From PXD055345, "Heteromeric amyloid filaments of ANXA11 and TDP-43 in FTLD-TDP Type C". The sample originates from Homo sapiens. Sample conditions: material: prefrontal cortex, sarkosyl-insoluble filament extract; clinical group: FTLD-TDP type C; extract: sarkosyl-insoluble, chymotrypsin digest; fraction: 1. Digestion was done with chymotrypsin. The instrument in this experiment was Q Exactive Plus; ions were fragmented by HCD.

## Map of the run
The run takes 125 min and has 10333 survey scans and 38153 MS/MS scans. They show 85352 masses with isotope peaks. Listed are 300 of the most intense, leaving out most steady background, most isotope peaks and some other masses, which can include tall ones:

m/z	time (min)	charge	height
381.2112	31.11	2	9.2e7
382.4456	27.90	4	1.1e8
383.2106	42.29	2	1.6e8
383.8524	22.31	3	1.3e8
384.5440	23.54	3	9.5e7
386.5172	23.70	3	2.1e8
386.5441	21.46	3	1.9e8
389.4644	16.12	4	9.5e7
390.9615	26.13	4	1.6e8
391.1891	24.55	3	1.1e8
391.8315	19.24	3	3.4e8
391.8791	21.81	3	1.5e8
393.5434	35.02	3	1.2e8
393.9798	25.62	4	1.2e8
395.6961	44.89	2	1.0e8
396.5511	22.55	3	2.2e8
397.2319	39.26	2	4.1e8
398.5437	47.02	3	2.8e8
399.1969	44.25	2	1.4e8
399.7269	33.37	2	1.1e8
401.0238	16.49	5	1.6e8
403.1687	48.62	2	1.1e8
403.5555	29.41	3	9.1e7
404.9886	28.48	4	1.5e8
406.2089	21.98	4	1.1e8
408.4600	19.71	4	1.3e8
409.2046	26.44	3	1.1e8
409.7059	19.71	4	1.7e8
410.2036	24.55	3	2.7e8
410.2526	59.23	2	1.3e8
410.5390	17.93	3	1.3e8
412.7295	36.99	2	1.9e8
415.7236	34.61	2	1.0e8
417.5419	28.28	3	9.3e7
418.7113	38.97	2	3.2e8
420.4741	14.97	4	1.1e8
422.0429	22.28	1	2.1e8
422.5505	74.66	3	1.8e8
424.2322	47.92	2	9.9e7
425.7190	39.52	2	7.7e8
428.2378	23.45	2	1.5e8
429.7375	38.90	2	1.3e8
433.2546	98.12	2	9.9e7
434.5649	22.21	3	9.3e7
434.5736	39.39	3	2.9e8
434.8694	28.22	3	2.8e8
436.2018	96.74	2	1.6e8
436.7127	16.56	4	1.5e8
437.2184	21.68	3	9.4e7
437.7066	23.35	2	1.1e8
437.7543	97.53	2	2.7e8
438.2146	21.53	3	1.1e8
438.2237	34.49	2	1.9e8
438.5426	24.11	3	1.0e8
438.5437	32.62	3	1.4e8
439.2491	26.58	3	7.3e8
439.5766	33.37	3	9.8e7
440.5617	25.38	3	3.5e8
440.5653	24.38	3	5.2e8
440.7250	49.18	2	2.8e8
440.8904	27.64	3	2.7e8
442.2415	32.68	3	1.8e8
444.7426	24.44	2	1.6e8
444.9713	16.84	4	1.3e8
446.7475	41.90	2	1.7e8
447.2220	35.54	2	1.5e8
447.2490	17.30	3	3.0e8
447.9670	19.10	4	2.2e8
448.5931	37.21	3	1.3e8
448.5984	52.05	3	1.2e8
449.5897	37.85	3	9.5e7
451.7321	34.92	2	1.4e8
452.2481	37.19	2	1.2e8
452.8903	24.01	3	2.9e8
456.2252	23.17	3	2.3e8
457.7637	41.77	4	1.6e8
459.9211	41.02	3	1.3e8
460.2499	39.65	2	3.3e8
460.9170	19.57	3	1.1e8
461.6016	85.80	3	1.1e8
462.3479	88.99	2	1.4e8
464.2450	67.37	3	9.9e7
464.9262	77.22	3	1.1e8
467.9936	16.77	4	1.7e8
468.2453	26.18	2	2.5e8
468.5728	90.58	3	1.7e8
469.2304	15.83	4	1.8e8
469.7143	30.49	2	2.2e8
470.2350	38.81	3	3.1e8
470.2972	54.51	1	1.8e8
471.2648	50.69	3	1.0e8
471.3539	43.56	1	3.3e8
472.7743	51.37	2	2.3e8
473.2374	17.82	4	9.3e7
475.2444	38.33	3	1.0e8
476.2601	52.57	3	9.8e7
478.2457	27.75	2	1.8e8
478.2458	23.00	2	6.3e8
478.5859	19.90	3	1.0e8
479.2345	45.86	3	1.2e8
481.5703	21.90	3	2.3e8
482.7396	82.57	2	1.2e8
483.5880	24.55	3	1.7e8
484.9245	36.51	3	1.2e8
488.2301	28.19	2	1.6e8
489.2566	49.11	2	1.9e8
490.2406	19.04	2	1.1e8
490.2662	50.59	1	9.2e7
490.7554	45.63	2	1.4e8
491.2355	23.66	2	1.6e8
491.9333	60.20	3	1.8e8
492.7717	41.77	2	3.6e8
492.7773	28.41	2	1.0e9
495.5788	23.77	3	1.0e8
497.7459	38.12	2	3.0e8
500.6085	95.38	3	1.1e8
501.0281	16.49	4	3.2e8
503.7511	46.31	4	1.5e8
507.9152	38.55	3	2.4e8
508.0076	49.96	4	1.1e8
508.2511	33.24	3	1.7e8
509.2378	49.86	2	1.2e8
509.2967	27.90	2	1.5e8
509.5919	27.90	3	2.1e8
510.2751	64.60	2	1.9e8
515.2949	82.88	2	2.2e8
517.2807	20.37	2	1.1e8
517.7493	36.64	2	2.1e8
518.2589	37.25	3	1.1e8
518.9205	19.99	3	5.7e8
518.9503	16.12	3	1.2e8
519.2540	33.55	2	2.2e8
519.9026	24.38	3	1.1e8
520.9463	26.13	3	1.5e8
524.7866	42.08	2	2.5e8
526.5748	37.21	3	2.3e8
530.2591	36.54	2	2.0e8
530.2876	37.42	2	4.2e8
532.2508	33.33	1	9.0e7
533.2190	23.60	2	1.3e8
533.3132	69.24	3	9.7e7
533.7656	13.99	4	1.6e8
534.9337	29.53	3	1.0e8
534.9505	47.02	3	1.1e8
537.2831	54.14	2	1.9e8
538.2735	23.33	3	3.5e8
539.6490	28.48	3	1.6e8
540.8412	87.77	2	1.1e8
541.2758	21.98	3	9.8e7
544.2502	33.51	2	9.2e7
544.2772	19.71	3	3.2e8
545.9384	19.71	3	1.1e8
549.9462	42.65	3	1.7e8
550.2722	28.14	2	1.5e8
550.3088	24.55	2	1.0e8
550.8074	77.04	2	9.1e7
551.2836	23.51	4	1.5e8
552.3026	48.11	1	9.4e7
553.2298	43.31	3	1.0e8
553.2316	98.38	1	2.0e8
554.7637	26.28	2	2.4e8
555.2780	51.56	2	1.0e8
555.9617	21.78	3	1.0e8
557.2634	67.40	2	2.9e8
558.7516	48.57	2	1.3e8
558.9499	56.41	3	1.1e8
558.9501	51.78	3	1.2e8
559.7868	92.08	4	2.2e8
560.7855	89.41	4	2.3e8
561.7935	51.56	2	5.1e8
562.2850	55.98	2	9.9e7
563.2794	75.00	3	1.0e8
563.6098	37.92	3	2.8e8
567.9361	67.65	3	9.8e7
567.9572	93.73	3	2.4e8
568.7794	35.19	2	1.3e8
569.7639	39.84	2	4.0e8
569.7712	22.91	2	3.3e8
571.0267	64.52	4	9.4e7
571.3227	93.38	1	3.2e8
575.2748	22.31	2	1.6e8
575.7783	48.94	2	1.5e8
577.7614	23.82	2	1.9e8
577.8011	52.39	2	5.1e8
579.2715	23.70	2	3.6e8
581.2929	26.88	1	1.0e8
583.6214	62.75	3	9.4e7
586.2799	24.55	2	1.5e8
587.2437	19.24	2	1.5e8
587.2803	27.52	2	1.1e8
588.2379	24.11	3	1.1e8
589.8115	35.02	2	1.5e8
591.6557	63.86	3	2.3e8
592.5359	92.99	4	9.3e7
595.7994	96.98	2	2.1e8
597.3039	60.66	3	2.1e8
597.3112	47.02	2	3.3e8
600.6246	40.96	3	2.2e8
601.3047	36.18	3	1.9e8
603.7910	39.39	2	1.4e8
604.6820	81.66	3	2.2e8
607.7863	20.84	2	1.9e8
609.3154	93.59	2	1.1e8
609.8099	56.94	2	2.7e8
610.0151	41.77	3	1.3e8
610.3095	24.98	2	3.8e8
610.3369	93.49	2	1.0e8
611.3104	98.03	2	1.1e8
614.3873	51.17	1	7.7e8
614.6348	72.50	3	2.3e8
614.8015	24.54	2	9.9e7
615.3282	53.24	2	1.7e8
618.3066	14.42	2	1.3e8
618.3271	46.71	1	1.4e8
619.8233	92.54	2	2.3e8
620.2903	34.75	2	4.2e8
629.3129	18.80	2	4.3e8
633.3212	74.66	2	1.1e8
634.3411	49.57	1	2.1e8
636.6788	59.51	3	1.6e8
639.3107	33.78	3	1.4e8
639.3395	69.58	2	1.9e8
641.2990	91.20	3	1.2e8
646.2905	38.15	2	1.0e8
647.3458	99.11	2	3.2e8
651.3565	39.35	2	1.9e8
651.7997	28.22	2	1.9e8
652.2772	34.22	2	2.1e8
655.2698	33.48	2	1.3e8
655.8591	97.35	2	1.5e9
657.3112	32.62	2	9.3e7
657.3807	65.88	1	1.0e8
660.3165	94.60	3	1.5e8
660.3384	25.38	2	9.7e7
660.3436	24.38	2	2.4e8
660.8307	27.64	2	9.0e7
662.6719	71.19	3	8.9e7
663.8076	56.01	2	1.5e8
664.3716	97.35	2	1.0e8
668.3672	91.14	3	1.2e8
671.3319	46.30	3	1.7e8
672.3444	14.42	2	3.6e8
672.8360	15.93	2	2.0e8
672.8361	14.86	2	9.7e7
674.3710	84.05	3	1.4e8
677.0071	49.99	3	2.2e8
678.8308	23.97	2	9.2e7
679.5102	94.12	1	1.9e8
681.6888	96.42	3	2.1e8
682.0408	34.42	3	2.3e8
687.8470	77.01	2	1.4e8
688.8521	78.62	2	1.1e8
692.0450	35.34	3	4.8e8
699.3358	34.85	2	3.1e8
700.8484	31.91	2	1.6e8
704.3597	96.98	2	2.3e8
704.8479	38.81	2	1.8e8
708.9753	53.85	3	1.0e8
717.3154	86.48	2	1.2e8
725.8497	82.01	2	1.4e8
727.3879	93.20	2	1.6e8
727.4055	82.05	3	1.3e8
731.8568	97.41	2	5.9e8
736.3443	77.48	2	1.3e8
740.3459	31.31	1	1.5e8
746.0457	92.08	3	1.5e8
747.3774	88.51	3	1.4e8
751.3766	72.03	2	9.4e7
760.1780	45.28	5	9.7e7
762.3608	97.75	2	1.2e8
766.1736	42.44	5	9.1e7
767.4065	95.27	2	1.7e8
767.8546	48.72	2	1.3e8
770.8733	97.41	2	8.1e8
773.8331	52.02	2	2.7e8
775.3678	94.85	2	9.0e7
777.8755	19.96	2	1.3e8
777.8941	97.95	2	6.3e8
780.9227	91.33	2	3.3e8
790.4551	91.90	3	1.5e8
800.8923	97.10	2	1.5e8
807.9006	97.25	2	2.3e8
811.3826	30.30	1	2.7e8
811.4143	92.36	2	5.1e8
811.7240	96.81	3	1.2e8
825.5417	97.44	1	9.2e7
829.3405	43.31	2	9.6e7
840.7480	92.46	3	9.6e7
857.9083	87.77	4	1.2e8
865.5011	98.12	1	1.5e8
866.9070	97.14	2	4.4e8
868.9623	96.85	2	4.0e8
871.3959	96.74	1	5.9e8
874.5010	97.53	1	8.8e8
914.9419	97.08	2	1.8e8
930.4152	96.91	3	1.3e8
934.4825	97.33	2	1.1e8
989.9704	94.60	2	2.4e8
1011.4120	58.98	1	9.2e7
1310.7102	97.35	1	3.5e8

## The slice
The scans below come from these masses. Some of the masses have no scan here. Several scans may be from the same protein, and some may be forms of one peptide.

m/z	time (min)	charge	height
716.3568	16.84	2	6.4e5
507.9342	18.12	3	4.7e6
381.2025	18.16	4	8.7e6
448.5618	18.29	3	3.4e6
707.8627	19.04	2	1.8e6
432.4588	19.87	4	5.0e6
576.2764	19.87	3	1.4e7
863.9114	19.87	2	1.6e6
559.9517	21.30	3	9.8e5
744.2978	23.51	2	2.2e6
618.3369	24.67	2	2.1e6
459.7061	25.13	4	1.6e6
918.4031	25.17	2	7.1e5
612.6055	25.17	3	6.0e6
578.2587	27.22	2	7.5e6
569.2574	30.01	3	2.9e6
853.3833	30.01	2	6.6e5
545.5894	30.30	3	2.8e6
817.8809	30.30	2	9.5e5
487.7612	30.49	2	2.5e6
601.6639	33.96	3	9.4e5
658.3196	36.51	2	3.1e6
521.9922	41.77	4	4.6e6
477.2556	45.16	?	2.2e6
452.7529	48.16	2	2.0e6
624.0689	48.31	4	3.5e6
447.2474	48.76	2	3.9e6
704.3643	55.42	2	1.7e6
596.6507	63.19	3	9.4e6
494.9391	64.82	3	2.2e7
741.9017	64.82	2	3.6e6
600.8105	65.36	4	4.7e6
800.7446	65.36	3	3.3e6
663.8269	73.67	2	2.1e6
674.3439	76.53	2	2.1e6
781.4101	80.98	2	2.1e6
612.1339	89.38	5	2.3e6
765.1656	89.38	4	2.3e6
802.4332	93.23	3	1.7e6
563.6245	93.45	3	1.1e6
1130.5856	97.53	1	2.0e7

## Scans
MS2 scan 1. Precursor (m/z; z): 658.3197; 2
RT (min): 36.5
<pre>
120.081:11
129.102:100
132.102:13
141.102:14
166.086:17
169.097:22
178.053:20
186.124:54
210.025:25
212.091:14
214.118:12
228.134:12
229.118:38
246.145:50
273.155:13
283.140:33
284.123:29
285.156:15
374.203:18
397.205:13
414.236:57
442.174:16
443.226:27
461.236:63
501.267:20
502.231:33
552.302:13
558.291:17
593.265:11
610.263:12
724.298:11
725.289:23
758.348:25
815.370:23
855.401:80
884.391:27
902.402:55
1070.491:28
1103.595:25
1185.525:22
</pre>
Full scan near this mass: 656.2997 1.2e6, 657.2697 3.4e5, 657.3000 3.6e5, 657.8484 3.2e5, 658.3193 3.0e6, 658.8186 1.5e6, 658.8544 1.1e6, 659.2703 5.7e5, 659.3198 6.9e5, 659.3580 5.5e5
What it could be:
1. SGKTSPPC(+57.02)SPANL (confidence 99%)
Fragment ions: {"132.102": "y1", "141.102": "internal-PA-CO", "169.097": "internal-PA", "186.124": "internal-GK", "228.134": "y2-H2O", "229.118": "y2-NH3", "246.145": "y2", "273.155": "b3", "283.140": "internal-PAN", "374.203": "b4", "397.205": "y4-NH3", "414.236": "y4", "442.174": "internal-SPPC(+57.02)", "443.226": "b5-H2O", "461.236": "b5", "501.267": "y5", "558.291": "b6", "610.263": "internal-PPC(+57.02)SPA", "758.348": "y7", "815.370": "b8", "855.401": "y8", "884.391": "b9-H2O", "902.402": "b9", "1070.491": "b11"}

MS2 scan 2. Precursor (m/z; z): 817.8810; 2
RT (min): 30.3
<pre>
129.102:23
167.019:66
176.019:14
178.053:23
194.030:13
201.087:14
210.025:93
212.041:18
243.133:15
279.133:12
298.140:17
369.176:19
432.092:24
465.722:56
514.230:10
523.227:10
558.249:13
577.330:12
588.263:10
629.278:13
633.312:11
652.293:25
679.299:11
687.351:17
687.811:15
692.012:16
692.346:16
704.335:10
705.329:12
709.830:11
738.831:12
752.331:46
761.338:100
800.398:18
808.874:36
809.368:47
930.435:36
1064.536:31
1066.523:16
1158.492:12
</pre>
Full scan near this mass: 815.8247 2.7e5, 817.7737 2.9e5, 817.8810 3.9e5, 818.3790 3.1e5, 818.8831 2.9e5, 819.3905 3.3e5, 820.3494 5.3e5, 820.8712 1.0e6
What it could be:
1. ASTRRDQDNMQAEL (confidence 90%)
Fragment ions: {"243.133": "y2-H2O", "465.722": "b8 2+", "514.230": "b9-NH3 2+", "588.263": "b10 2+", "652.293": "b11 2+", "679.299": "b12-NH3 2+", "687.351": "b6", "687.811": "b12 2+", "752.331": "b13 2+", "808.874": "prec-H2O 2+", "809.368": "prec-NH3 2+", "930.435": "b8", "1158.492": "b10-NH3"}

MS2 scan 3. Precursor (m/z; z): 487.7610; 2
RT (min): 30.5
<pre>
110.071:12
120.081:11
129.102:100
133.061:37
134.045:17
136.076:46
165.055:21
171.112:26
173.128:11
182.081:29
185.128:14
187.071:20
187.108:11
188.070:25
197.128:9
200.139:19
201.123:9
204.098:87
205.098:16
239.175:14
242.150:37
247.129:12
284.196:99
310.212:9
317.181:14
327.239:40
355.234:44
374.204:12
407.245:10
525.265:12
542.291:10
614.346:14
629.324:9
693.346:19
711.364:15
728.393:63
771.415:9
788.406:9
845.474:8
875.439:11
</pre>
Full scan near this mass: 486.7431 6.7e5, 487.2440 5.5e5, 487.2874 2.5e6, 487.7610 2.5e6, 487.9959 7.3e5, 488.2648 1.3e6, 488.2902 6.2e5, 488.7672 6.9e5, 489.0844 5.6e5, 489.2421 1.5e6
What it could be:
1. VSKGLENID (confidence 95%)
Fragment ions: {"134.045": "y1", "187.108": "b2", "247.129": "y2", "614.346": "b6", "711.364": "b7-NH3", "728.393": "b7", "788.406": "y7", "875.439": "y8"}

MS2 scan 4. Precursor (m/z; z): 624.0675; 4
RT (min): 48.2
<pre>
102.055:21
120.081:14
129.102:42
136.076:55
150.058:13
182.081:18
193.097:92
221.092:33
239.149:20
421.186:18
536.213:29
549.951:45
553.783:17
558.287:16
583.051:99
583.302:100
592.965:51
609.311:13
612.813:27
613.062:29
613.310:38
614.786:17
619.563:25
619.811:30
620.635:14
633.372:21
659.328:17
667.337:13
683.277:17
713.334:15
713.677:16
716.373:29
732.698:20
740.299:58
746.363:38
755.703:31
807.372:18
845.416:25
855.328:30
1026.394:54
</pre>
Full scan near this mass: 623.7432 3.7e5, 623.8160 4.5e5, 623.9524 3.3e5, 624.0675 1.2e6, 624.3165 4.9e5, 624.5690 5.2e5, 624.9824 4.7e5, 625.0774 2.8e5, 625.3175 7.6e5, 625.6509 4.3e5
What it could be:
1. VRVTMEEASRGTPC(+57.02)ERPVRVY isolated at M+1 (confidence 90%)
Fragment ions: {"102.055": "E immonium", "120.081": "b2-NH3 2+", "136.076": "Y immonium", "182.081": "y1", "239.149": "b2-NH3", "549.951": "y14 3+", "592.965": "y15 3+", "619.563": "prec-NH3 4+", "619.811": "prec-NH3 4+ M+1", "620.635": "b16 3+", "633.372": "y5", "659.328": "b12 2+", "667.337": "y11 2+", "713.334": "y18 3+", "716.373": "b6", "746.363": "y19 3+", "845.416": "b7"}

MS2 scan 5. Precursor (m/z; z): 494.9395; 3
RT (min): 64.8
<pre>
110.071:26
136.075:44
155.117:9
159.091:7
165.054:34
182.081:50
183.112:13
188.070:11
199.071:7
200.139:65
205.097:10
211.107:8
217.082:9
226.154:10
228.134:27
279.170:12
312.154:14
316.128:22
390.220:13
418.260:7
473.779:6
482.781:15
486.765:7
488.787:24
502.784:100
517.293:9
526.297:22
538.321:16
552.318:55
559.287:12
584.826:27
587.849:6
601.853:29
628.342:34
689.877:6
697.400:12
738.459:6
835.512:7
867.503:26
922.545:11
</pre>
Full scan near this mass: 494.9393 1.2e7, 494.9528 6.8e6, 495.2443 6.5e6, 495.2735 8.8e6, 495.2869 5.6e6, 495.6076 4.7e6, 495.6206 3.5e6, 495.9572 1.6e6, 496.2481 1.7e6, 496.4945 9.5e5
What it could be:
1. NLSPVGRVTPKEW (confidence 90%)
Fragment ions: {"159.091": "W immonium", "200.139": "a2", "205.097": "y1", "211.107": "b2-NH3", "228.134": "b2", "316.128": "y2-H2O", "390.220": "y10 3+", "486.765": "y8 2+", "502.784": "b10-NH3 2+", "559.287": "y4", "584.826": "y10 2+", "628.342": "y11 2+"}

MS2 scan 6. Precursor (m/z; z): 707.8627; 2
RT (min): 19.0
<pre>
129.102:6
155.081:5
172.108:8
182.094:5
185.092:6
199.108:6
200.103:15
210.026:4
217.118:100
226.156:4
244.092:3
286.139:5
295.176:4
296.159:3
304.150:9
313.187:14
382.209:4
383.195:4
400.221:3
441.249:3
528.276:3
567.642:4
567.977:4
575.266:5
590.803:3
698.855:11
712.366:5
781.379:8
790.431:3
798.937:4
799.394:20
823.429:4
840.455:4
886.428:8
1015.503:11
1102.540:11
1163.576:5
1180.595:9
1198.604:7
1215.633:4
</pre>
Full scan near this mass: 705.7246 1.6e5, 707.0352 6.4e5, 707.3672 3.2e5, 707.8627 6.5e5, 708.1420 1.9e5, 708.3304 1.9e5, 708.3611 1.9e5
What it could be:
1. QAISPKQSPSSSPT (confidence 90%)
Fragment ions: {"172.108": "a2", "182.094": "b2-H2O", "185.092": "internal-SP", "199.108": "y2-H2O", "200.103": "b2", "217.118": "y2", "226.156": "internal-PK", "286.139": "y3-H2O", "295.176": "b3-H2O", "296.159": "b3-NH3", "304.150": "y3", "313.187": "b3", "382.209": "b4-H2O", "383.195": "b4-NH3", "400.221": "b4", "441.249": "internal-SPKQ", "575.266": "y6", "590.803": "b12-H2O 2+", "698.855": "prec-H2O 2+", "823.429": "b8-NH3", "840.455": "b8", "1015.503": "y10", "1102.540": "y11", "1180.595": "b12-H2O", "1198.604": "b12"}

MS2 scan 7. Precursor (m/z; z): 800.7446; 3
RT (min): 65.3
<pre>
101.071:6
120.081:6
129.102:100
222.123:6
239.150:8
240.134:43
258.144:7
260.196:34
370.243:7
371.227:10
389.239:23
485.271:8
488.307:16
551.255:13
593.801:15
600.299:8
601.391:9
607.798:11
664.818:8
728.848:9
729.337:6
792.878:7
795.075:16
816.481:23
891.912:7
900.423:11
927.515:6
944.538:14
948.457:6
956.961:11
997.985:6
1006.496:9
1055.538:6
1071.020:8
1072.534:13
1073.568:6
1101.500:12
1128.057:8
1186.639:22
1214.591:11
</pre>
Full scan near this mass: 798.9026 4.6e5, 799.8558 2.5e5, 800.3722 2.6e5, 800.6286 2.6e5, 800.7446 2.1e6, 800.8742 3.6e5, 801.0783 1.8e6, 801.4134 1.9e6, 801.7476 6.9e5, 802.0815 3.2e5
What it could be:
1. KQLDDKDEEINQQSQLVEKL (confidence 99%)
Fragment ions: {"101.071": "Q immonium", "120.081": "b2-H2O 2+", "239.150": "b2-H2O", "240.134": "b2-NH3", "258.144": "internal-EK", "260.196": "y2", "370.243": "b3", "371.227": "y3-H2O", "389.239": "y3", "485.271": "b4", "488.307": "y4", "551.255": "b9 2+", "600.299": "b5", "601.391": "y5", "607.798": "b10 2+", "664.818": "b11 2+", "728.848": "b12 2+", "792.878": "b13 2+", "795.075": "prec-NH3 3+", "816.481": "y7", "891.912": "b15-NH3 2+", "900.423": "b15 2+", "927.515": "y8-NH3", "944.538": "y8", "948.457": "b16-NH3 2+", "956.961": "b16 2+", "997.985": "b17-NH3 2+", "1006.496": "b17 2+", "1071.020": "b18 2+", "1072.534": "y18 2+", "1101.500": "b9", "1128.057": "y19-NH3 2+", "1186.639": "y10", "1214.591": "b10"}

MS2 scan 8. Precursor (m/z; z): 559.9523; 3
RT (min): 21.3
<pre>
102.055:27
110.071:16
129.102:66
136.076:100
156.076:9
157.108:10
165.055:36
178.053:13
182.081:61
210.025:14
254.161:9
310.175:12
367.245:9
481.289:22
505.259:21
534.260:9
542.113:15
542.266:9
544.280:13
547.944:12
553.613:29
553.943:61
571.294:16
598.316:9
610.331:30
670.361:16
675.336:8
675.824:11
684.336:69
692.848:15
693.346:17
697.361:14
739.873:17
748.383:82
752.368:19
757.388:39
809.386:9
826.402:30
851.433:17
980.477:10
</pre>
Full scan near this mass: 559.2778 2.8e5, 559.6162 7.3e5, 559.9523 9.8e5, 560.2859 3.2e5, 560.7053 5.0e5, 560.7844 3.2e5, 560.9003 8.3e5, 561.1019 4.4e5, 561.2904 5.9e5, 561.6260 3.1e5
What it could be:
1. RPLNESEVNRGDKY isolated at M+1 (confidence 99%)
Fragment ions: {"102.055": "E immonium", "136.076": "Y immonium", "182.081": "y1", "254.161": "b2", "310.175": "y2", "367.245": "b3", "481.289": "b4", "534.260": "y9 2+", "553.613": "prec-H2O 3+", "553.943": "prec-NH3 3+", "598.316": "b10 2+", "610.331": "b5", "675.336": "b12-H2O 2+", "675.824": "b12-NH3 2+", "684.336": "b12 2+", "697.361": "b6", "739.873": "b13-NH3 2+", "748.383": "b13 2+", "752.368": "y6", "826.402": "b7", "851.433": "y7", "980.477": "y8"}

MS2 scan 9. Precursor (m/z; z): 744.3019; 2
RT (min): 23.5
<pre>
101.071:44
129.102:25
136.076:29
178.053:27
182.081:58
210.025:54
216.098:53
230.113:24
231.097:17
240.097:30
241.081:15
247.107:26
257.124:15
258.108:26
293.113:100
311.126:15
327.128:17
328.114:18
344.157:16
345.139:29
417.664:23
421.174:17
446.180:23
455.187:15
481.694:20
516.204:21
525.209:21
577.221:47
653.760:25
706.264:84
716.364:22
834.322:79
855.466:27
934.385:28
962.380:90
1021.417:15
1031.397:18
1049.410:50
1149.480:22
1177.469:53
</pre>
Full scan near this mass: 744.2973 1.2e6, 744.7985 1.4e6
What it could be:
1. RC(+57.02)EMEQQSQEY (confidence 90%)
Fragment ions: {"101.071": "Q immonium", "136.076": "Y immonium", "182.081": "y1", "216.098": "internal-QS", "230.113": "internal-EQ-CO", "240.097": "internal-EQ-H2O", "257.124": "internal-QQ", "258.108": "internal-EQ", "293.113": "y2-H2O", "311.126": "y2", "327.128": "internal-SQE-H2O", "344.157": "internal-QQS", "345.139": "internal-SQE", "417.664": "b6 2+", "421.174": "y3-H2O", "446.180": "b3", "481.694": "b7 2+", "516.204": "b8-H2O 2+", "525.209": "b8 2+", "577.221": "b4", "653.760": "b10 2+", "706.264": "b5", "834.322": "b6", "934.385": "a7", "962.380": "b7", "1021.417": "a8", "1031.397": "b8-H2O", "1049.410": "b8", "1149.480": "a9", "1177.469": "b9"}

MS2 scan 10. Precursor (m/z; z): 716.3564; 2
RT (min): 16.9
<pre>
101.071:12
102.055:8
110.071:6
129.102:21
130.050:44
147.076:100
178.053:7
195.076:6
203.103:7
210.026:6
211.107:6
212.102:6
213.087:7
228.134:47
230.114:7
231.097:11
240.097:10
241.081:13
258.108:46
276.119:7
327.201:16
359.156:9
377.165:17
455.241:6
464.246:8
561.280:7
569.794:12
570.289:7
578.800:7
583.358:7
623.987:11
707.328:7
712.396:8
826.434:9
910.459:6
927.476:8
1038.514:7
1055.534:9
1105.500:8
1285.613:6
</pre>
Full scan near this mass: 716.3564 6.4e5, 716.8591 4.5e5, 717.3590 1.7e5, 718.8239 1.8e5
What it could be:
1. INVKQENTQTEQ (confidence 99%)
Fragment ions: {"101.071": "Q immonium", "102.055": "E immonium", "130.050": "y1-NH3", "147.076": "y1", "203.103": "internal-TE-CO", "211.107": "b2-NH3", "212.102": "internal-TQ-H2O", "213.087": "internal-TE-H2O", "228.134": "b2", "230.114": "internal-TQ", "231.097": "internal-TE", "258.108": "y2-H2O", "276.119": "y2", "327.201": "b3", "359.156": "y3-H2O", "377.165": "y3", "455.241": "b8-H2O 2+", "464.246": "b8 2+", "569.794": "b10-H2O 2+", "570.289": "b10-NH3 2+", "578.800": "b10 2+", "583.358": "b5", "712.396": "b6", "826.434": "b7", "910.459": "b8-NH3", "927.476": "b8", "1038.514": "b9-NH3", "1055.534": "b9", "1105.500": "y9", "1285.613": "b11"}

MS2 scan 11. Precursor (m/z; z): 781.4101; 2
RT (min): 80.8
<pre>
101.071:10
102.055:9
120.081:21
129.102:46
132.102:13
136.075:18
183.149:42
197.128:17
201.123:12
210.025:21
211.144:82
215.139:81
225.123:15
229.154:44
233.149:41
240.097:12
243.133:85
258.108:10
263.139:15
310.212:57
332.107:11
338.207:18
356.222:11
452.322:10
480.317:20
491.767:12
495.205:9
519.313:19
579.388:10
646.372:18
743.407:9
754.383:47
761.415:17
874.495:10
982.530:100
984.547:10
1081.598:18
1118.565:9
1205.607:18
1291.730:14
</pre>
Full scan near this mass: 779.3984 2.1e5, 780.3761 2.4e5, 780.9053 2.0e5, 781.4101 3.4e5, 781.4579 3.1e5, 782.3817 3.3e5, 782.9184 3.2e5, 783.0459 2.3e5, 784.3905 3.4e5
What it could be:
1. ELLSDELNQKSATL isolated at M+1 (confidence 99%)
Fragment ions: {"101.071": "Q immonium", "102.055": "a1", "132.102": "y1", "215.139": "a2", "225.123": "b2-H2O", "233.149": "y2", "243.133": "b2", "332.107": "internal-SDE", "338.207": "b3-H2O", "356.222": "b3", "519.313": "y5", "743.407": "y7-H2O", "761.415": "y7", "874.495": "y8", "1118.565": "y10", "1205.607": "y11"}

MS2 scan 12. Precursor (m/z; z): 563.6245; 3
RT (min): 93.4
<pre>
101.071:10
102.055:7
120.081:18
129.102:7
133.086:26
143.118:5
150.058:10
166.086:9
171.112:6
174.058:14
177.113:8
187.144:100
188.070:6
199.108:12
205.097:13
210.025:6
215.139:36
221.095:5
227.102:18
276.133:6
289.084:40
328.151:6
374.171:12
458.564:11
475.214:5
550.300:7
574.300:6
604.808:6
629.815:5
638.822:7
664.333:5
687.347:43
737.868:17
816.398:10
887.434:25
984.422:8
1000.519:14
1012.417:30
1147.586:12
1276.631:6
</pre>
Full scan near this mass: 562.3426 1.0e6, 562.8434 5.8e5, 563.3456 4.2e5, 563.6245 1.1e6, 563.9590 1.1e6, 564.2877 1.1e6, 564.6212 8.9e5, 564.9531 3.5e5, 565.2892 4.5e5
What it could be:
1. TLTPEFLAEHRIDF (confidence 99%)
Fragment ions: {"102.055": "E immonium", "120.081": "F immonium", "166.086": "y1", "171.112": "internal-TP-CO", "187.144": "a2", "199.108": "internal-TP", "215.139": "b2", "227.102": "internal-PE", "328.151": "internal-TPE", "374.171": "internal-PEF", "458.564": "y11 3+", "475.214": "internal-TPEF", "550.300": "y4", "574.300": "y9 2+", "629.815": "y10-H2O 2+", "638.822": "y10 2+", "737.868": "y12 2+", "816.398": "y6", "887.434": "y7", "1000.519": "y8", "1147.586": "y9", "1276.631": "y10"}

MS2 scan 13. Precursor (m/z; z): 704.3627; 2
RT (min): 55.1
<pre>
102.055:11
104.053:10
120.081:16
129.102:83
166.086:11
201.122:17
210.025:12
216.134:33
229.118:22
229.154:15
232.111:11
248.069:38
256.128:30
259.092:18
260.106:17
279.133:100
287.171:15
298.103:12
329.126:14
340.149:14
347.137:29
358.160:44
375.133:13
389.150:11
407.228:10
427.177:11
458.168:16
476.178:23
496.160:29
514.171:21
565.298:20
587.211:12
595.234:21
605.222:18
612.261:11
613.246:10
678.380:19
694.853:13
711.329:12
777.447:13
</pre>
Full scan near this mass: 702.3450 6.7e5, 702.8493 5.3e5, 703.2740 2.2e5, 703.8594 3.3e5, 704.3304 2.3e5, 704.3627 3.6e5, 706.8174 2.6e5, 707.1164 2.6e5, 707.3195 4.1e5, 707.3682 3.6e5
What it could be:
1. QGEDTVVIASKPY isolated at M+1 (confidence 90%)
Fragment ions: {"102.055": "E immonium", "279.133": "y2", "287.171": "internal-ASK", "298.103": "b3-NH3", "407.228": "y3", "514.171": "b5-NH3", "565.298": "y5", "612.261": "b6-H2O", "613.246": "b6-NH3", "678.380": "y6", "694.853": "prec-H2O 2+", "711.329": "b7-H2O", "777.447": "y7"}

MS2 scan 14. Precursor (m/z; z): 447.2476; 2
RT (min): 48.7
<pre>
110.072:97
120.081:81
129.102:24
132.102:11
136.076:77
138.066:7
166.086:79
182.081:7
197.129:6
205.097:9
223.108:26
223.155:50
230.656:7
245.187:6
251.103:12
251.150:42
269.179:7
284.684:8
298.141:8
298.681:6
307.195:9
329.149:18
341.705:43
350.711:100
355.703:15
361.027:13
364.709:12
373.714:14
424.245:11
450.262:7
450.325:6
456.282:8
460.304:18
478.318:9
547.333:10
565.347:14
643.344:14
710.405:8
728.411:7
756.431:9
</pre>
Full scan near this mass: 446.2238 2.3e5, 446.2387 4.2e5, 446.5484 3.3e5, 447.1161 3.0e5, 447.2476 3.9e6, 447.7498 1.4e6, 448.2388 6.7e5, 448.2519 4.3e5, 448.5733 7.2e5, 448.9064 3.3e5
What it could be:
1. HIKVSYF (confidence 99%)
Fragment ions: {"110.072": "H immonium", "120.081": "F immonium", "136.076": "Y immonium", "166.086": "y1", "223.108": "internal-SY-CO", "223.155": "a2", "230.656": "b4-H2O 2+", "251.103": "internal-SY", "251.150": "b2", "329.149": "y2", "355.703": "b6-H2O 2+", "364.709": "b6 2+", "460.304": "b4-H2O", "478.318": "b4", "547.333": "b5-H2O", "565.347": "b5", "643.344": "y5", "710.405": "b6-H2O", "728.411": "b6", "756.431": "y6"}

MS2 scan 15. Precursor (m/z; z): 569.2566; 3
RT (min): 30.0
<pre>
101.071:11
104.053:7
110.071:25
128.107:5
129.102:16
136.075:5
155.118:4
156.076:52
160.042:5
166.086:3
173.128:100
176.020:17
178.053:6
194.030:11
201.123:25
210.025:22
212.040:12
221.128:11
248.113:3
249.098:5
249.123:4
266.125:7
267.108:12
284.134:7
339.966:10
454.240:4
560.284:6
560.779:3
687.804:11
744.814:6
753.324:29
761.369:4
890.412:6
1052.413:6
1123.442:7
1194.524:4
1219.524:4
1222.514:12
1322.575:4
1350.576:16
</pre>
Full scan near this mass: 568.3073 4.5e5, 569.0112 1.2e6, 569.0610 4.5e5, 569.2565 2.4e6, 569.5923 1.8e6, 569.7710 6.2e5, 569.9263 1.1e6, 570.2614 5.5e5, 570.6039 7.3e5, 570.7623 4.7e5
What it could be:
1. TVMNENERYDAVQH (confidence 90%)
Fragment ions: {"101.071": "Q immonium", "104.053": "M immonium", "110.071": "H immonium", "136.075": "Y immonium", "156.076": "y1", "173.128": "a2", "201.123": "b2", "266.125": "y2-H2O", "267.108": "y2-NH3", "284.134": "y2", "454.240": "y4", "687.804": "y11 2+", "744.814": "y12-NH3 2+", "753.324": "y12 2+"}

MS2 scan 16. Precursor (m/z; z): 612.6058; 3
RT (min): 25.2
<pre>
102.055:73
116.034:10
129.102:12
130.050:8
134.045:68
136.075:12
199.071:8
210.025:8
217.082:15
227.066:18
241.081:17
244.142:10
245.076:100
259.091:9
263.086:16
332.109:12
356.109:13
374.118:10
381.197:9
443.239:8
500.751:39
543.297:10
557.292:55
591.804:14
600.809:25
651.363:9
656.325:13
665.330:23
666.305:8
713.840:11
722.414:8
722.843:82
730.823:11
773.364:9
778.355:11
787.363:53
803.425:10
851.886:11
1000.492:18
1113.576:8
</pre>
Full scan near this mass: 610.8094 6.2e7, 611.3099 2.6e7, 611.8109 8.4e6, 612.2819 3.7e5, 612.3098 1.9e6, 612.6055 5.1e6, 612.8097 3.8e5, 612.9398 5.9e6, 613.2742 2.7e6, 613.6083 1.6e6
What it could be:
1. SRHKAAAYDISEDEED (confidence 99%)
Fragment ions: {"102.055": "E immonium", "116.034": "y1-H2O", "134.045": "y1", "136.075": "Y immonium", "199.071": "internal-SE-H2O", "217.082": "internal-SE", "241.081": "internal-EE-H2O", "244.142": "b2", "245.076": "y2-H2O", "259.091": "internal-EE", "263.086": "y2", "332.109": "internal-SED", "374.118": "y3-H2O", "381.197": "b3", "443.239": "b8 2+", "500.751": "b9 2+", "557.292": "b10 2+", "591.804": "b11-H2O 2+", "600.809": "b11 2+", "651.363": "b6", "656.325": "b12-H2O 2+", "665.330": "b12 2+", "713.840": "b13-H2O 2+", "722.843": "b13 2+", "778.355": "b14-H2O 2+", "787.363": "b14 2+", "851.886": "b15 2+", "1000.492": "b9", "1113.576": "b10"}

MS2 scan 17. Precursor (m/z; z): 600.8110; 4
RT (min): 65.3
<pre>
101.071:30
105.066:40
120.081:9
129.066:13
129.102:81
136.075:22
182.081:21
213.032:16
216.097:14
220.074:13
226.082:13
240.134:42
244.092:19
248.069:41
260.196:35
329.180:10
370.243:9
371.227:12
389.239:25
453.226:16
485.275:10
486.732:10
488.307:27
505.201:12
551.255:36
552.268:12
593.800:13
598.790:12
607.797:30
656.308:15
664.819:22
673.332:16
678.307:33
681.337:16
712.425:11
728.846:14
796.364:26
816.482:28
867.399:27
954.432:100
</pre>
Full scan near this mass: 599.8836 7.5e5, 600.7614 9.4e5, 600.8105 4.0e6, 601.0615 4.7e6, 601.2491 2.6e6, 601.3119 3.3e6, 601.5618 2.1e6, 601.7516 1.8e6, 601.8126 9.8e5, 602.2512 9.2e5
The same neutral mass as scan 7, at another charge and at about the same time. Recurring here: that scan's b9 2+, b10 2+, b11 2+, b12 2+, y2, y3, y4 and y7.
What it could be:
1. KQLDDKDEEINQQSQLVEKL (confidence 99%)
Fragment ions: {"101.071": "Q immonium", "120.081": "b2-H2O 2+", "240.134": "b2-NH3", "260.196": "y2", "329.180": "internal-SQL", "370.243": "b3", "371.227": "y3-H2O", "389.239": "y3", "485.275": "b4", "486.732": "b8 2+", "488.307": "y4", "551.255": "b9 2+", "598.790": "b10-H2O 2+", "607.797": "b10 2+", "656.308": "b11-NH3 2+", "664.819": "b11 2+", "712.425": "y6-NH3", "728.846": "b12 2+", "816.482": "y7"}
Further peaks fit a co-eluting peptide: SC(+57.02)SADEVMRF [z=2] - b2 248.069, y3 453.226, y5 681.337, y6 796.364, y7 867.399, y8 954.432

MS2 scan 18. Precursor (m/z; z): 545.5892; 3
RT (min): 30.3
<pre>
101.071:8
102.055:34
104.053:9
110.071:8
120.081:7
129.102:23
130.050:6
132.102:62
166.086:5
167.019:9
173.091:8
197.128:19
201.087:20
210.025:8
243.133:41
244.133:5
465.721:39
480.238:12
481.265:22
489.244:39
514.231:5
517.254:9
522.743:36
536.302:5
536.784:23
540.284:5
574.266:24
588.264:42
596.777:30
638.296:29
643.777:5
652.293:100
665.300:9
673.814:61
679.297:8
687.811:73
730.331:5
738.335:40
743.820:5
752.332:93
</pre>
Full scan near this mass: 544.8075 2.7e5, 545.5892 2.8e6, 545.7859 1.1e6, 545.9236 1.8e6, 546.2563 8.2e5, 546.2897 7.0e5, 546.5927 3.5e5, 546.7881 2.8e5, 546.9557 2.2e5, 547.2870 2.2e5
The same neutral mass as scan 2, at another charge and at about the same time. Recurring here: that scan's b8 2+, b10 2+, b11 2+, b12 2+ and b13 2+.
What it could be:
1. ASTRRDQDNMQAEL (confidence 90%)
Fragment ions: {"101.071": "Q immonium", "102.055": "E immonium", "104.053": "M immonium", "132.102": "y1", "173.091": "internal-AE-CO", "201.087": "internal-AE", "243.133": "y2-H2O", "465.721": "b8 2+", "514.231": "b9-NH3 2+", "522.743": "b9 2+", "588.264": "b10 2+", "643.777": "b11-NH3 2+", "652.293": "b11 2+", "679.297": "b12-NH3 2+", "687.811": "b12 2+", "730.331": "y12-NH3 2+", "743.820": "b13-NH3 2+", "752.332": "b13 2+"}

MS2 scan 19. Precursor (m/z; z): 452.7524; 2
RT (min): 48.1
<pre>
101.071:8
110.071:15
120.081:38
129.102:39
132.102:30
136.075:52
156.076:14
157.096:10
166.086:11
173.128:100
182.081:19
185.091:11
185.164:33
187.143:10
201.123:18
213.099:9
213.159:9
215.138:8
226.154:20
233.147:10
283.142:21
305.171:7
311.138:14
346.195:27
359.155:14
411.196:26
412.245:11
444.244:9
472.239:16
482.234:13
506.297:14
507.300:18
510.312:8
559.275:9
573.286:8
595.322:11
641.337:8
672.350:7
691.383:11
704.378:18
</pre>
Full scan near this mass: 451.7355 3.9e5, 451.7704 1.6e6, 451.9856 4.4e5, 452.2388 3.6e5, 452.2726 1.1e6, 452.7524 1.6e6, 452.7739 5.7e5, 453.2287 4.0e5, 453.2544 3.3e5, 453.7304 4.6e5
What it could be:
1. TVDKDITL (confidence 99%)
Fragment ions: {"132.102": "y1", "173.128": "a2", "201.123": "b2", "215.138": "y2-H2O", "233.147": "y2", "359.155": "internal-DKD", "444.244": "b4", "472.239": "internal-DKDI", "559.275": "b5", "672.350": "b6", "704.378": "y6"}

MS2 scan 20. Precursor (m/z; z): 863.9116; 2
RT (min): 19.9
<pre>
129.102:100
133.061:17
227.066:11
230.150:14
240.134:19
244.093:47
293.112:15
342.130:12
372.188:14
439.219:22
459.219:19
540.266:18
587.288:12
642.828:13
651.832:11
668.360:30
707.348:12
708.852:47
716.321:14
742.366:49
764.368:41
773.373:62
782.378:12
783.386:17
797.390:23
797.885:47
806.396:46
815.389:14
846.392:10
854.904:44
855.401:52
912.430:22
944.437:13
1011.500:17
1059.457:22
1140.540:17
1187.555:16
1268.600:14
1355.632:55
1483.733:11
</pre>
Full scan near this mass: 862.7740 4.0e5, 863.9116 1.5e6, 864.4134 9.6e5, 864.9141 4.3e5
What it could be:
1. DQKSQEVEDKTKEY (confidence 99%)
Fragment ions: {"227.066": "b2-NH3", "230.150": "internal-KT", "244.093": "b2", "293.112": "y2-H2O", "372.188": "b3", "439.219": "y3", "459.219": "b4", "540.266": "y4", "668.360": "y5", "708.852": "b12 2+", "716.321": "b6", "742.366": "y12 2+", "764.368": "b13-H2O 2+", "773.373": "b13 2+", "783.386": "y6", "797.885": "y13-NH3 2+", "806.396": "y13 2+", "815.389": "b7", "854.904": "prec-H2O 2+", "855.401": "prec-NH3 2+", "912.430": "y7", "944.437": "b8", "1011.500": "y8", "1059.457": "b9", "1140.540": "y9", "1187.555": "b10", "1268.600": "y10", "1355.632": "y11", "1483.733": "y12"}

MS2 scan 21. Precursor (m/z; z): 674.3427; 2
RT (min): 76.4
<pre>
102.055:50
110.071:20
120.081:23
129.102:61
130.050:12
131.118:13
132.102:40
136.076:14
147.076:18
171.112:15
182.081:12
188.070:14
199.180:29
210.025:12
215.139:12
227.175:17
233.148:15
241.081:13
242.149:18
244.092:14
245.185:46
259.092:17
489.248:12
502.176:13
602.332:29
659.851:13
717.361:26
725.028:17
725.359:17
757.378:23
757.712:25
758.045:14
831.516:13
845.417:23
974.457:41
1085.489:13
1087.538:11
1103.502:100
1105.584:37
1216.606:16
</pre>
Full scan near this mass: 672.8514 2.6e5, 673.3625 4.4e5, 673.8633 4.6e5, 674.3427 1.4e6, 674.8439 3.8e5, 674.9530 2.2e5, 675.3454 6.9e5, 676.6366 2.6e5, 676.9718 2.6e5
What it could be:
1. KTQMLDQEELL (confidence 99%)
Fragment ions: {"102.055": "E immonium", "132.102": "y1", "227.175": "y2-H2O", "245.185": "y2", "489.248": "b4", "502.176": "internal-DQEE", "602.332": "b5", "717.361": "b6", "845.417": "b7", "974.457": "b8", "1085.489": "b9-H2O", "1103.502": "b9"}

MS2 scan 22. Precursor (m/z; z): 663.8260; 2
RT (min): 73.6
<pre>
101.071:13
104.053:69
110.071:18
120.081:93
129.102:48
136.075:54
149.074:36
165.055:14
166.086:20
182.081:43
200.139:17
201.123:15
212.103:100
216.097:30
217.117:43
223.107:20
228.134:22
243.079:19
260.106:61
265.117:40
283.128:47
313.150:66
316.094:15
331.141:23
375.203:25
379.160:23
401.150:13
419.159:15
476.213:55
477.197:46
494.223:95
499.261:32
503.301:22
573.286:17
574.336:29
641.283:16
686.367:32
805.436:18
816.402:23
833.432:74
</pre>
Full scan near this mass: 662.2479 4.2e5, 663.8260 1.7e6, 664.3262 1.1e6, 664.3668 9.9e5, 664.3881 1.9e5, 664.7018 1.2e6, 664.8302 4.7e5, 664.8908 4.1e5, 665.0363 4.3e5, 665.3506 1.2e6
What it could be:
1. MQAKNLFPNTY (confidence 99%)
Fragment ions: {"101.071": "Q immonium", "104.053": "M immonium", "120.081": "F immonium", "136.075": "Y immonium", "182.081": "y1", "200.139": "internal-AK", "212.103": "internal-PN", "216.097": "internal-NT", "228.134": "internal-NL", "243.079": "b2-NH3", "260.106": "b2", "265.117": "y2-H2O", "283.128": "y2", "313.150": "internal-PNT", "331.141": "b3", "375.203": "internal-NLF", "379.160": "y3-H2O", "476.213": "y4-H2O", "477.197": "y4-NH3", "494.223": "y4", "573.286": "b5", "686.367": "b6", "805.436": "a7", "816.402": "b7-NH3", "833.432": "b7"}

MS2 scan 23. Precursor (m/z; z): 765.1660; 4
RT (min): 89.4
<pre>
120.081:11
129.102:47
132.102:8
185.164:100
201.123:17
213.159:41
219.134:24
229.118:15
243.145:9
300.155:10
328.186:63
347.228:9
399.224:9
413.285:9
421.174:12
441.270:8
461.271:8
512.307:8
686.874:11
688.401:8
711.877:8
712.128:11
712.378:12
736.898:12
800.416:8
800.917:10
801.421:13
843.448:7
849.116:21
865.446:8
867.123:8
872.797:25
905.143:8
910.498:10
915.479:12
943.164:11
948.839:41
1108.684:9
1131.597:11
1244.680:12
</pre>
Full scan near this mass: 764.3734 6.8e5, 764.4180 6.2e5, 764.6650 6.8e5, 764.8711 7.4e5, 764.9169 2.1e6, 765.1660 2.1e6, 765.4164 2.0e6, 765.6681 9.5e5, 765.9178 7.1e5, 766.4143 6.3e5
What it could be:
1. LVDLAGSEKVSKTGAEGAVLDEAKNINKSL isolated at M+1 (confidence 90%)
Fragment ions: {"132.102": "y1", "185.164": "a2", "201.123": "y2-H2O", "213.159": "b2", "219.134": "y2", "229.118": "internal-DL", "243.145": "internal-KN", "300.155": "internal-DLA", "328.186": "b3", "347.228": "y3", "399.224": "internal-VDLA", "441.270": "b4", "461.271": "y4", "512.307": "b5", "688.401": "y6", "711.877": "y28 4+", "712.128": "y28 4+ M+1", "712.378": "y28 4+ M+2", "849.116": "y25 3+", "872.797": "y26 3+", "910.498": "y27 3+", "915.479": "y18 2+", "948.839": "y28 3+", "1131.597": "y10", "1244.680": "y11"}

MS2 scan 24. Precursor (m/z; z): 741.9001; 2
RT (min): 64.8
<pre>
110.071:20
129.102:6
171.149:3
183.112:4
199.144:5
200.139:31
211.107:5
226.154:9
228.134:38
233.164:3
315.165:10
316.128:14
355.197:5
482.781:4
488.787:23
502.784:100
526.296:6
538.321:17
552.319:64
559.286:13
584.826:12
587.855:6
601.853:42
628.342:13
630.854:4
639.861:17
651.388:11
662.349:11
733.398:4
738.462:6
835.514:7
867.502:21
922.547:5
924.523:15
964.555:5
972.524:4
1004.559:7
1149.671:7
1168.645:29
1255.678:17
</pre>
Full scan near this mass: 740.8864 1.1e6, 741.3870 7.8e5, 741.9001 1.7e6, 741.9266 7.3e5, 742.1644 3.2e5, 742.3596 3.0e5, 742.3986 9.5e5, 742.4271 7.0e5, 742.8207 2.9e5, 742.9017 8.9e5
Same neutral mass as scan 5, at another charge and at about the same time. Shared peaks include that scan's b2, y4, y10 2+ and y11 2+.
What it could be:
1. NLSPVGRVTPKEW (confidence 90%)
Fragment ions: {"200.139": "a2", "211.107": "b2-NH3", "226.154": "internal-PK", "228.134": "b2", "315.165": "b3", "316.128": "y2-H2O", "355.197": "internal-PKE", "502.784": "b10-NH3 2+", "559.286": "y4", "584.826": "y10 2+", "628.342": "y11 2+", "630.854": "b12-H2O 2+", "639.861": "b12 2+", "733.398": "prec-NH3 2+", "924.523": "b9", "972.524": "y8", "1004.559": "b10-NH3", "1149.671": "b11", "1168.645": "y10", "1255.678": "y11"}

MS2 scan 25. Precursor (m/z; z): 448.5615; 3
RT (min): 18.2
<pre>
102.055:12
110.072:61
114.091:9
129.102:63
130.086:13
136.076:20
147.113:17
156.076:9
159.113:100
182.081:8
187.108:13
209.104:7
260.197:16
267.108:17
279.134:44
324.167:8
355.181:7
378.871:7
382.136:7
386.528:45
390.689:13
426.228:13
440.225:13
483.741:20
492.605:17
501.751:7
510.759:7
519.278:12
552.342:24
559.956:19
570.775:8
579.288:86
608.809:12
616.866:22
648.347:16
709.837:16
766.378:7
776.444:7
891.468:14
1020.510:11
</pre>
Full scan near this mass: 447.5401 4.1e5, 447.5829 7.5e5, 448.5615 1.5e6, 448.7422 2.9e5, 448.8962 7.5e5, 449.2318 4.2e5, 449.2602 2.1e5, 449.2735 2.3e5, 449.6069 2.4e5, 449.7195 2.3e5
What it could be:
1. SVHEDKNRVPY (confidence 99%)
Fragment ions: {"102.055": "E immonium", "110.072": "H immonium", "136.076": "Y immonium", "159.113": "a2", "182.081": "y1", "187.108": "b2", "267.108": "internal-HE", "279.134": "y2", "324.167": "b3", "382.136": "internal-HED", "386.528": "y9 3+", "483.741": "b8 2+", "501.751": "y8-H2O 2+", "510.759": "y8 2+", "570.775": "y9-NH3 2+", "579.288": "y9 2+", "648.347": "y5", "776.444": "y6", "891.468": "y7", "1020.510": "y8"}

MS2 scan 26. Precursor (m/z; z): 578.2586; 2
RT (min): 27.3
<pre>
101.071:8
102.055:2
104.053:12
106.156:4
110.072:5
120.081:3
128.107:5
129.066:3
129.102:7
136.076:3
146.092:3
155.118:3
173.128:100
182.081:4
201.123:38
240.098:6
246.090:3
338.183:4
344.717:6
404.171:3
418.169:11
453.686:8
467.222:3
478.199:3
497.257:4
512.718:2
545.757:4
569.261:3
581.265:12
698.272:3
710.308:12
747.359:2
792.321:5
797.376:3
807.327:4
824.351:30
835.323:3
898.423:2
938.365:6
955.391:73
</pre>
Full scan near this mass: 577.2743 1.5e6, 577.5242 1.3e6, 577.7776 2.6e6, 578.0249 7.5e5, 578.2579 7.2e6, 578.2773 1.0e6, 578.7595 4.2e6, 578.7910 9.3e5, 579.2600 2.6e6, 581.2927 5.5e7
What it could be:
1. TVMNENERY (confidence 99%)
Fragment ions: {"102.055": "E immonium", "104.053": "M immonium", "136.076": "Y immonium", "173.128": "a2", "182.081": "y1", "201.123": "b2", "246.090": "internal-MN", "338.183": "y2", "467.222": "y3", "478.199": "y7 2+", "581.265": "y4", "710.308": "y5", "807.327": "y6-NH3", "824.351": "y6", "938.365": "y7-NH3", "955.391": "y7"}

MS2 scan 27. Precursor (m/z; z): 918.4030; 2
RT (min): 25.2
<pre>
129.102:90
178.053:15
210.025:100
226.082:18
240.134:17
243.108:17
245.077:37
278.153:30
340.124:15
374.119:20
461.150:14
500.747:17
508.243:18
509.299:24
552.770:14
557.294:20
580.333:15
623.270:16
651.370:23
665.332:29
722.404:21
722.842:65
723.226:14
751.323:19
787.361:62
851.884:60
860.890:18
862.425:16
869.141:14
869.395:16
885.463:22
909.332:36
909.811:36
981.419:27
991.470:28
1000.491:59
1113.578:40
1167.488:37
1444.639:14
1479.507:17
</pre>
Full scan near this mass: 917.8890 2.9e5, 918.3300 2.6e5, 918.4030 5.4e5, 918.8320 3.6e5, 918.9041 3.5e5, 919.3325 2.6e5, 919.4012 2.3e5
Same neutral mass as scan 16, at another charge and at about the same time. The peaks in common include scan 16's b9, b9 2+, b10, b10 2+, b12 2+, b13 2+, b14 2+ and b15 2+.
What it could be:
1. SRHKAAAYDISEDEED (confidence 99%)
Fragment ions: {"245.077": "y2-H2O", "374.119": "y3-H2O", "461.150": "internal-SEDE", "500.747": "b9 2+", "509.299": "b4", "557.294": "b10 2+", "580.333": "b5", "651.370": "b6", "665.332": "b12 2+", "722.404": "b7", "722.842": "b13 2+", "723.226": "y6", "787.361": "b14 2+", "851.884": "b15 2+", "885.463": "b8", "1000.491": "b9", "1113.578": "b10"}

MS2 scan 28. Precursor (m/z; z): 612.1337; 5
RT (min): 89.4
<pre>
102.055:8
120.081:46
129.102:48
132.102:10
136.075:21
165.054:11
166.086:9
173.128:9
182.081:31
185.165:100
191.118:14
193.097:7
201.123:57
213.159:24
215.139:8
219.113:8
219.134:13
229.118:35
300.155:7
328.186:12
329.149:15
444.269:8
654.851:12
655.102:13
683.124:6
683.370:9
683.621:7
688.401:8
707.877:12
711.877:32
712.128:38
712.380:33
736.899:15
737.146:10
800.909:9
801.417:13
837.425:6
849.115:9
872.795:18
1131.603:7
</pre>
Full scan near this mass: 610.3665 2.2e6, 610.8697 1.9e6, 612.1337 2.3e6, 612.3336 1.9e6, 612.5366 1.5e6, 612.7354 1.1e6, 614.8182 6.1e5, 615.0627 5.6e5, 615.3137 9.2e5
What it could be:
1. LVDLAGSEKVSKTGAEGAVLDEAKNINKSL (confidence 90%)
Fragment ions: {"102.055": "E immonium", "132.102": "y1", "185.165": "a2", "201.123": "y2-H2O", "213.159": "b2", "219.134": "y2", "300.155": "internal-DLA", "328.186": "b3", "444.269": "y8 2+", "688.401": "y6", "849.115": "y25 3+", "872.795": "y26 3+", "1131.603": "y10"}

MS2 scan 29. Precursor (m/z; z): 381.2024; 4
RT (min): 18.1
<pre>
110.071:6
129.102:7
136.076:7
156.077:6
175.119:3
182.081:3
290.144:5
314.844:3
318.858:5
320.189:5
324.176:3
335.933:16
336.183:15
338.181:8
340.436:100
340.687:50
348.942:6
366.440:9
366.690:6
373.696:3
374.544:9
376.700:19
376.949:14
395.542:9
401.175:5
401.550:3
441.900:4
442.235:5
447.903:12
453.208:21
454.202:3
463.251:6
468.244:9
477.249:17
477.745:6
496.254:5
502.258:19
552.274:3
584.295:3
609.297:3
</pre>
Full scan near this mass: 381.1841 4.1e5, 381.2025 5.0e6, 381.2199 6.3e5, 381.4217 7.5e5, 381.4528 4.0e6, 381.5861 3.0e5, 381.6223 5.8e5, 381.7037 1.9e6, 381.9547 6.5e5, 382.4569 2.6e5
What it could be:
1. ERDRRISGVDRY (confidence 99%)
Fragment ions: {"136.076": "Y immonium", "182.081": "y1", "324.176": "b8 3+", "338.181": "y2", "348.942": "y11 4+", "374.544": "y9 3+", "376.700": "prec-H2O 4+", "376.949": "prec-NH3 4+", "395.542": "b10 3+", "401.175": "b3", "453.208": "y3", "477.249": "b8-NH3 2+", "552.274": "y4", "584.295": "b10-NH3 2+", "609.297": "y5"}

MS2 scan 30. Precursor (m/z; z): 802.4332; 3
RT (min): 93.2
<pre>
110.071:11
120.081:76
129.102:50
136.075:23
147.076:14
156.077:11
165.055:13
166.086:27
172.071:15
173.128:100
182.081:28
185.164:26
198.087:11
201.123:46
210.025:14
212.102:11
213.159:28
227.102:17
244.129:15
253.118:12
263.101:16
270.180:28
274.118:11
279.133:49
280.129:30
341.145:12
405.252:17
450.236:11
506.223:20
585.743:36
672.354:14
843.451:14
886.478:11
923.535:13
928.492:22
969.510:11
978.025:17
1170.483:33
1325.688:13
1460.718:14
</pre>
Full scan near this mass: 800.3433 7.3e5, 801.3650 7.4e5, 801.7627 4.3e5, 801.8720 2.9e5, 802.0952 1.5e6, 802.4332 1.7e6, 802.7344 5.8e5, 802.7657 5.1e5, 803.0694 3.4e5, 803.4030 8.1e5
What it could be:
1. TVDKDITLTNDKPATAIGVIGNF isolated at M+2 (confidence 75%)
2. TVDKDITLTN(+0.98)DKPATAIGVIGNF isolated at M+1 (confidence 15%)
Fragment ions for the first candidate: {"120.081": "F immonium", "166.086": "y1", "173.128": "a2", "201.123": "b2", "244.129": "internal-ATA", "263.101": "y2-NH3", "270.180": "internal-IGV", "280.129": "y2", "450.236": "y4", "672.354": "b6", "886.478": "b8"}

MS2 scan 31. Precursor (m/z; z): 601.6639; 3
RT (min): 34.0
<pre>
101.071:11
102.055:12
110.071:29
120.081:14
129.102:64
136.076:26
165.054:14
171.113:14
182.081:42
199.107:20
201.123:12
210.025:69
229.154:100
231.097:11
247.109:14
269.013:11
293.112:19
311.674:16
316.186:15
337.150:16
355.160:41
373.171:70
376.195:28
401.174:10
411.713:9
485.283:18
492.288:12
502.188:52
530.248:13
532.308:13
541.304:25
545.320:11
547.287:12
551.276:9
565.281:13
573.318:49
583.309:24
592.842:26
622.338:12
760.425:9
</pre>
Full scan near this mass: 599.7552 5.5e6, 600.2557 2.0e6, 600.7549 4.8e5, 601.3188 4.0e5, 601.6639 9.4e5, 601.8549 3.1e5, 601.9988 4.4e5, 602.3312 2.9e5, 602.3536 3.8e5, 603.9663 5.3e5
What it could be:
1. RISQHEAKIKSLTEY (confidence 90%)
Fragment ions: {"101.071": "Q immonium", "102.055": "E immonium", "110.071": "H immonium", "136.076": "Y immonium", "182.081": "y1", "293.112": "y2-H2O", "311.674": "b5 2+", "376.195": "b6 2+", "411.713": "b7 2+", "485.283": "b4", "532.308": "b9 2+", "622.338": "b5"}

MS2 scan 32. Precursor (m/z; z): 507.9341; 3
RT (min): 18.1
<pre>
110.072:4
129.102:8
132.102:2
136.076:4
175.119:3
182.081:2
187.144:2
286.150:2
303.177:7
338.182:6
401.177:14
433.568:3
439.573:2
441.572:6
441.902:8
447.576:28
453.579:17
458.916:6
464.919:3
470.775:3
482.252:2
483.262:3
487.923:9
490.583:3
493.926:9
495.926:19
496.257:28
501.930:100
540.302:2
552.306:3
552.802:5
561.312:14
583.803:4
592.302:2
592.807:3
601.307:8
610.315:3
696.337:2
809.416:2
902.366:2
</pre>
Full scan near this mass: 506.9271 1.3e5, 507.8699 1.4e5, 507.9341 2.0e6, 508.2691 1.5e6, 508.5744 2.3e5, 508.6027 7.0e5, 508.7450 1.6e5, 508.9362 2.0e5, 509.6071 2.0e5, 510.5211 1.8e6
Same neutral mass as scan 29, at another charge and at about the same time. Recurring here: that scan's b3, y1 and y2.
What it could be:
1. ERDRRISGVDRY (confidence 99%)
Fragment ions: {"136.076": "Y immonium", "182.081": "y1", "286.150": "b2", "338.182": "y2", "401.177": "b3", "464.919": "y11 3+", "483.262": "y8 2+", "501.930": "prec-H2O 3+", "552.306": "y9-H2O 2+", "552.802": "y9-NH3 2+", "561.312": "y9 2+", "583.803": "b10-H2O 2+", "592.807": "b10 2+", "610.315": "y10-NH3 2+", "696.337": "y6", "809.416": "y7"}

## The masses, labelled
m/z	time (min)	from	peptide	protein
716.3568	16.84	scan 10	INVKQENTQTEQ	KIF5B
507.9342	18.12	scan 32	ERDRRISGVDRY	NDUFA1
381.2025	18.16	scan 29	ERDRRISGVDRY	NDUFA1
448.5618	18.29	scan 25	SVHEDKNRVPY	KIF5B
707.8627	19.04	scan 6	QAISPKQSPSSSPT	PCYT1A
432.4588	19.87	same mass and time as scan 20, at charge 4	DQKSQEVEDKTKEY	KIF5B
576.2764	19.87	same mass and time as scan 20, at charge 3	DQKSQEVEDKTKEY	KIF5B
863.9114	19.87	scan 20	DQKSQEVEDKTKEY	KIF5B
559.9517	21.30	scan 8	RPLNESEVNRGDKY isolated at M+1	KIF5B
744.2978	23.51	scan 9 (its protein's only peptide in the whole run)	RC(+57.02)EMEQQSQEY	KRT16 (or a close relative), a contaminant (rests on one peptide)
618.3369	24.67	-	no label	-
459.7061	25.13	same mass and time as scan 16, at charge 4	SRHKAAAYDISEDEED	PCYT1A
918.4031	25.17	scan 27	SRHKAAAYDISEDEED	PCYT1A
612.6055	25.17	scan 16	SRHKAAAYDISEDEED	PCYT1A
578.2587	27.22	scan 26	TVMNENERY	PCYT1A
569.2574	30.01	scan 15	TVMNENERYDAVQH	PCYT1A
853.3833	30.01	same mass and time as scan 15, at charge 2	TVMNENERYDAVQH	PCYT1A
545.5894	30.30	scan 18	ASTRRDQDNMQAEL	KIF5B
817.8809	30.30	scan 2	ASTRRDQDNMQAEL	KIF5B
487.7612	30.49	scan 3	VSKGLENID	NDUFA1
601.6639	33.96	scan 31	RISQHEAKIKSLTEY	KIF5B
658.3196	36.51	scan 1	SGKTSPPC(+57.02)SPANL	PCYT1A
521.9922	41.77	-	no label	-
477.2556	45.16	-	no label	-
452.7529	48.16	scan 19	TVDKDITL	KIF5B
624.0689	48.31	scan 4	VRVTMEEASRGTPC(+57.02)ERPVRVY isolated at M+1	PCYT1A
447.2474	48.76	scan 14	HIKVSYF	KIF5B (or a close relative)
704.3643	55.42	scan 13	QGEDTVVIASKPY isolated at M+1	KIF5B
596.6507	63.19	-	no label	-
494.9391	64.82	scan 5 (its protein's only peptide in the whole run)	NLSPVGRVTPKEW	COX7B2 (or a close relative) (rests on one peptide)
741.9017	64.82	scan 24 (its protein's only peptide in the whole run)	NLSPVGRVTPKEW	COX7B2 (or a close relative) (rests on one peptide)
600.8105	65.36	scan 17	KQLDDKDEEINQQSQLVEKL	KIF5B
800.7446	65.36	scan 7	KQLDDKDEEINQQSQLVEKL	KIF5B
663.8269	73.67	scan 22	MQAKNLFPNTY	PCYT1A
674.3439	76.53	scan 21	KTQMLDQEELL	KIF5B
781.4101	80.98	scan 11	ELLSDELNQKSATL isolated at M+1	KIF5B
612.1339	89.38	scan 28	LVDLAGSEKVSKTGAEGAVLDEAKNINKSL	KIF5B (or a close relative)
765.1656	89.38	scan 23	LVDLAGSEKVSKTGAEGAVLDEAKNINKSL isolated at M+1	KIF5B (or a close relative)
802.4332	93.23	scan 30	TVDKDITLTNDKPATAIGVIGNF isolated at M+2 (uncertain)	KIF5B
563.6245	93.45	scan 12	TLTPEFLAEHRIDF	PCYT1A
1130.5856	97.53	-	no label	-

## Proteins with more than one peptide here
- Scans 1, 4, 6, 12, 15, 16, 22, 26 and 27: 8 peptides of Choline-phosphate cytidylyltransferase A (PCYT1A, P49585). These scans cover residues 60-80, 97-107, 125-138, 152-165, 312-325 and 339-367 of its 367 residues.
- Scans 2, 7, 8, 10, 11, 13, 14, 17, 18, 19, 20, 21, 23, 25, 28, 30 and 31: 14 peptides of Kinesin-1 heavy chain (KIF5B, P33176). These scans cover residues 16-29, 34-46, 129-135, 154-164, 210-221, 229-258, 391-413, 430-474, 503-530 and 635-649 of its 963 residues. 2 of the peptides could also come from a close relative.
- Scans 3, 29 and 32: 2 peptides of NADH dehydrogenase [ubiquinone] 1 alpha subcomplex subunit 1 (NDUFA1, O15239). These scans cover residues 49-60 and 62-70 of its 70 residues.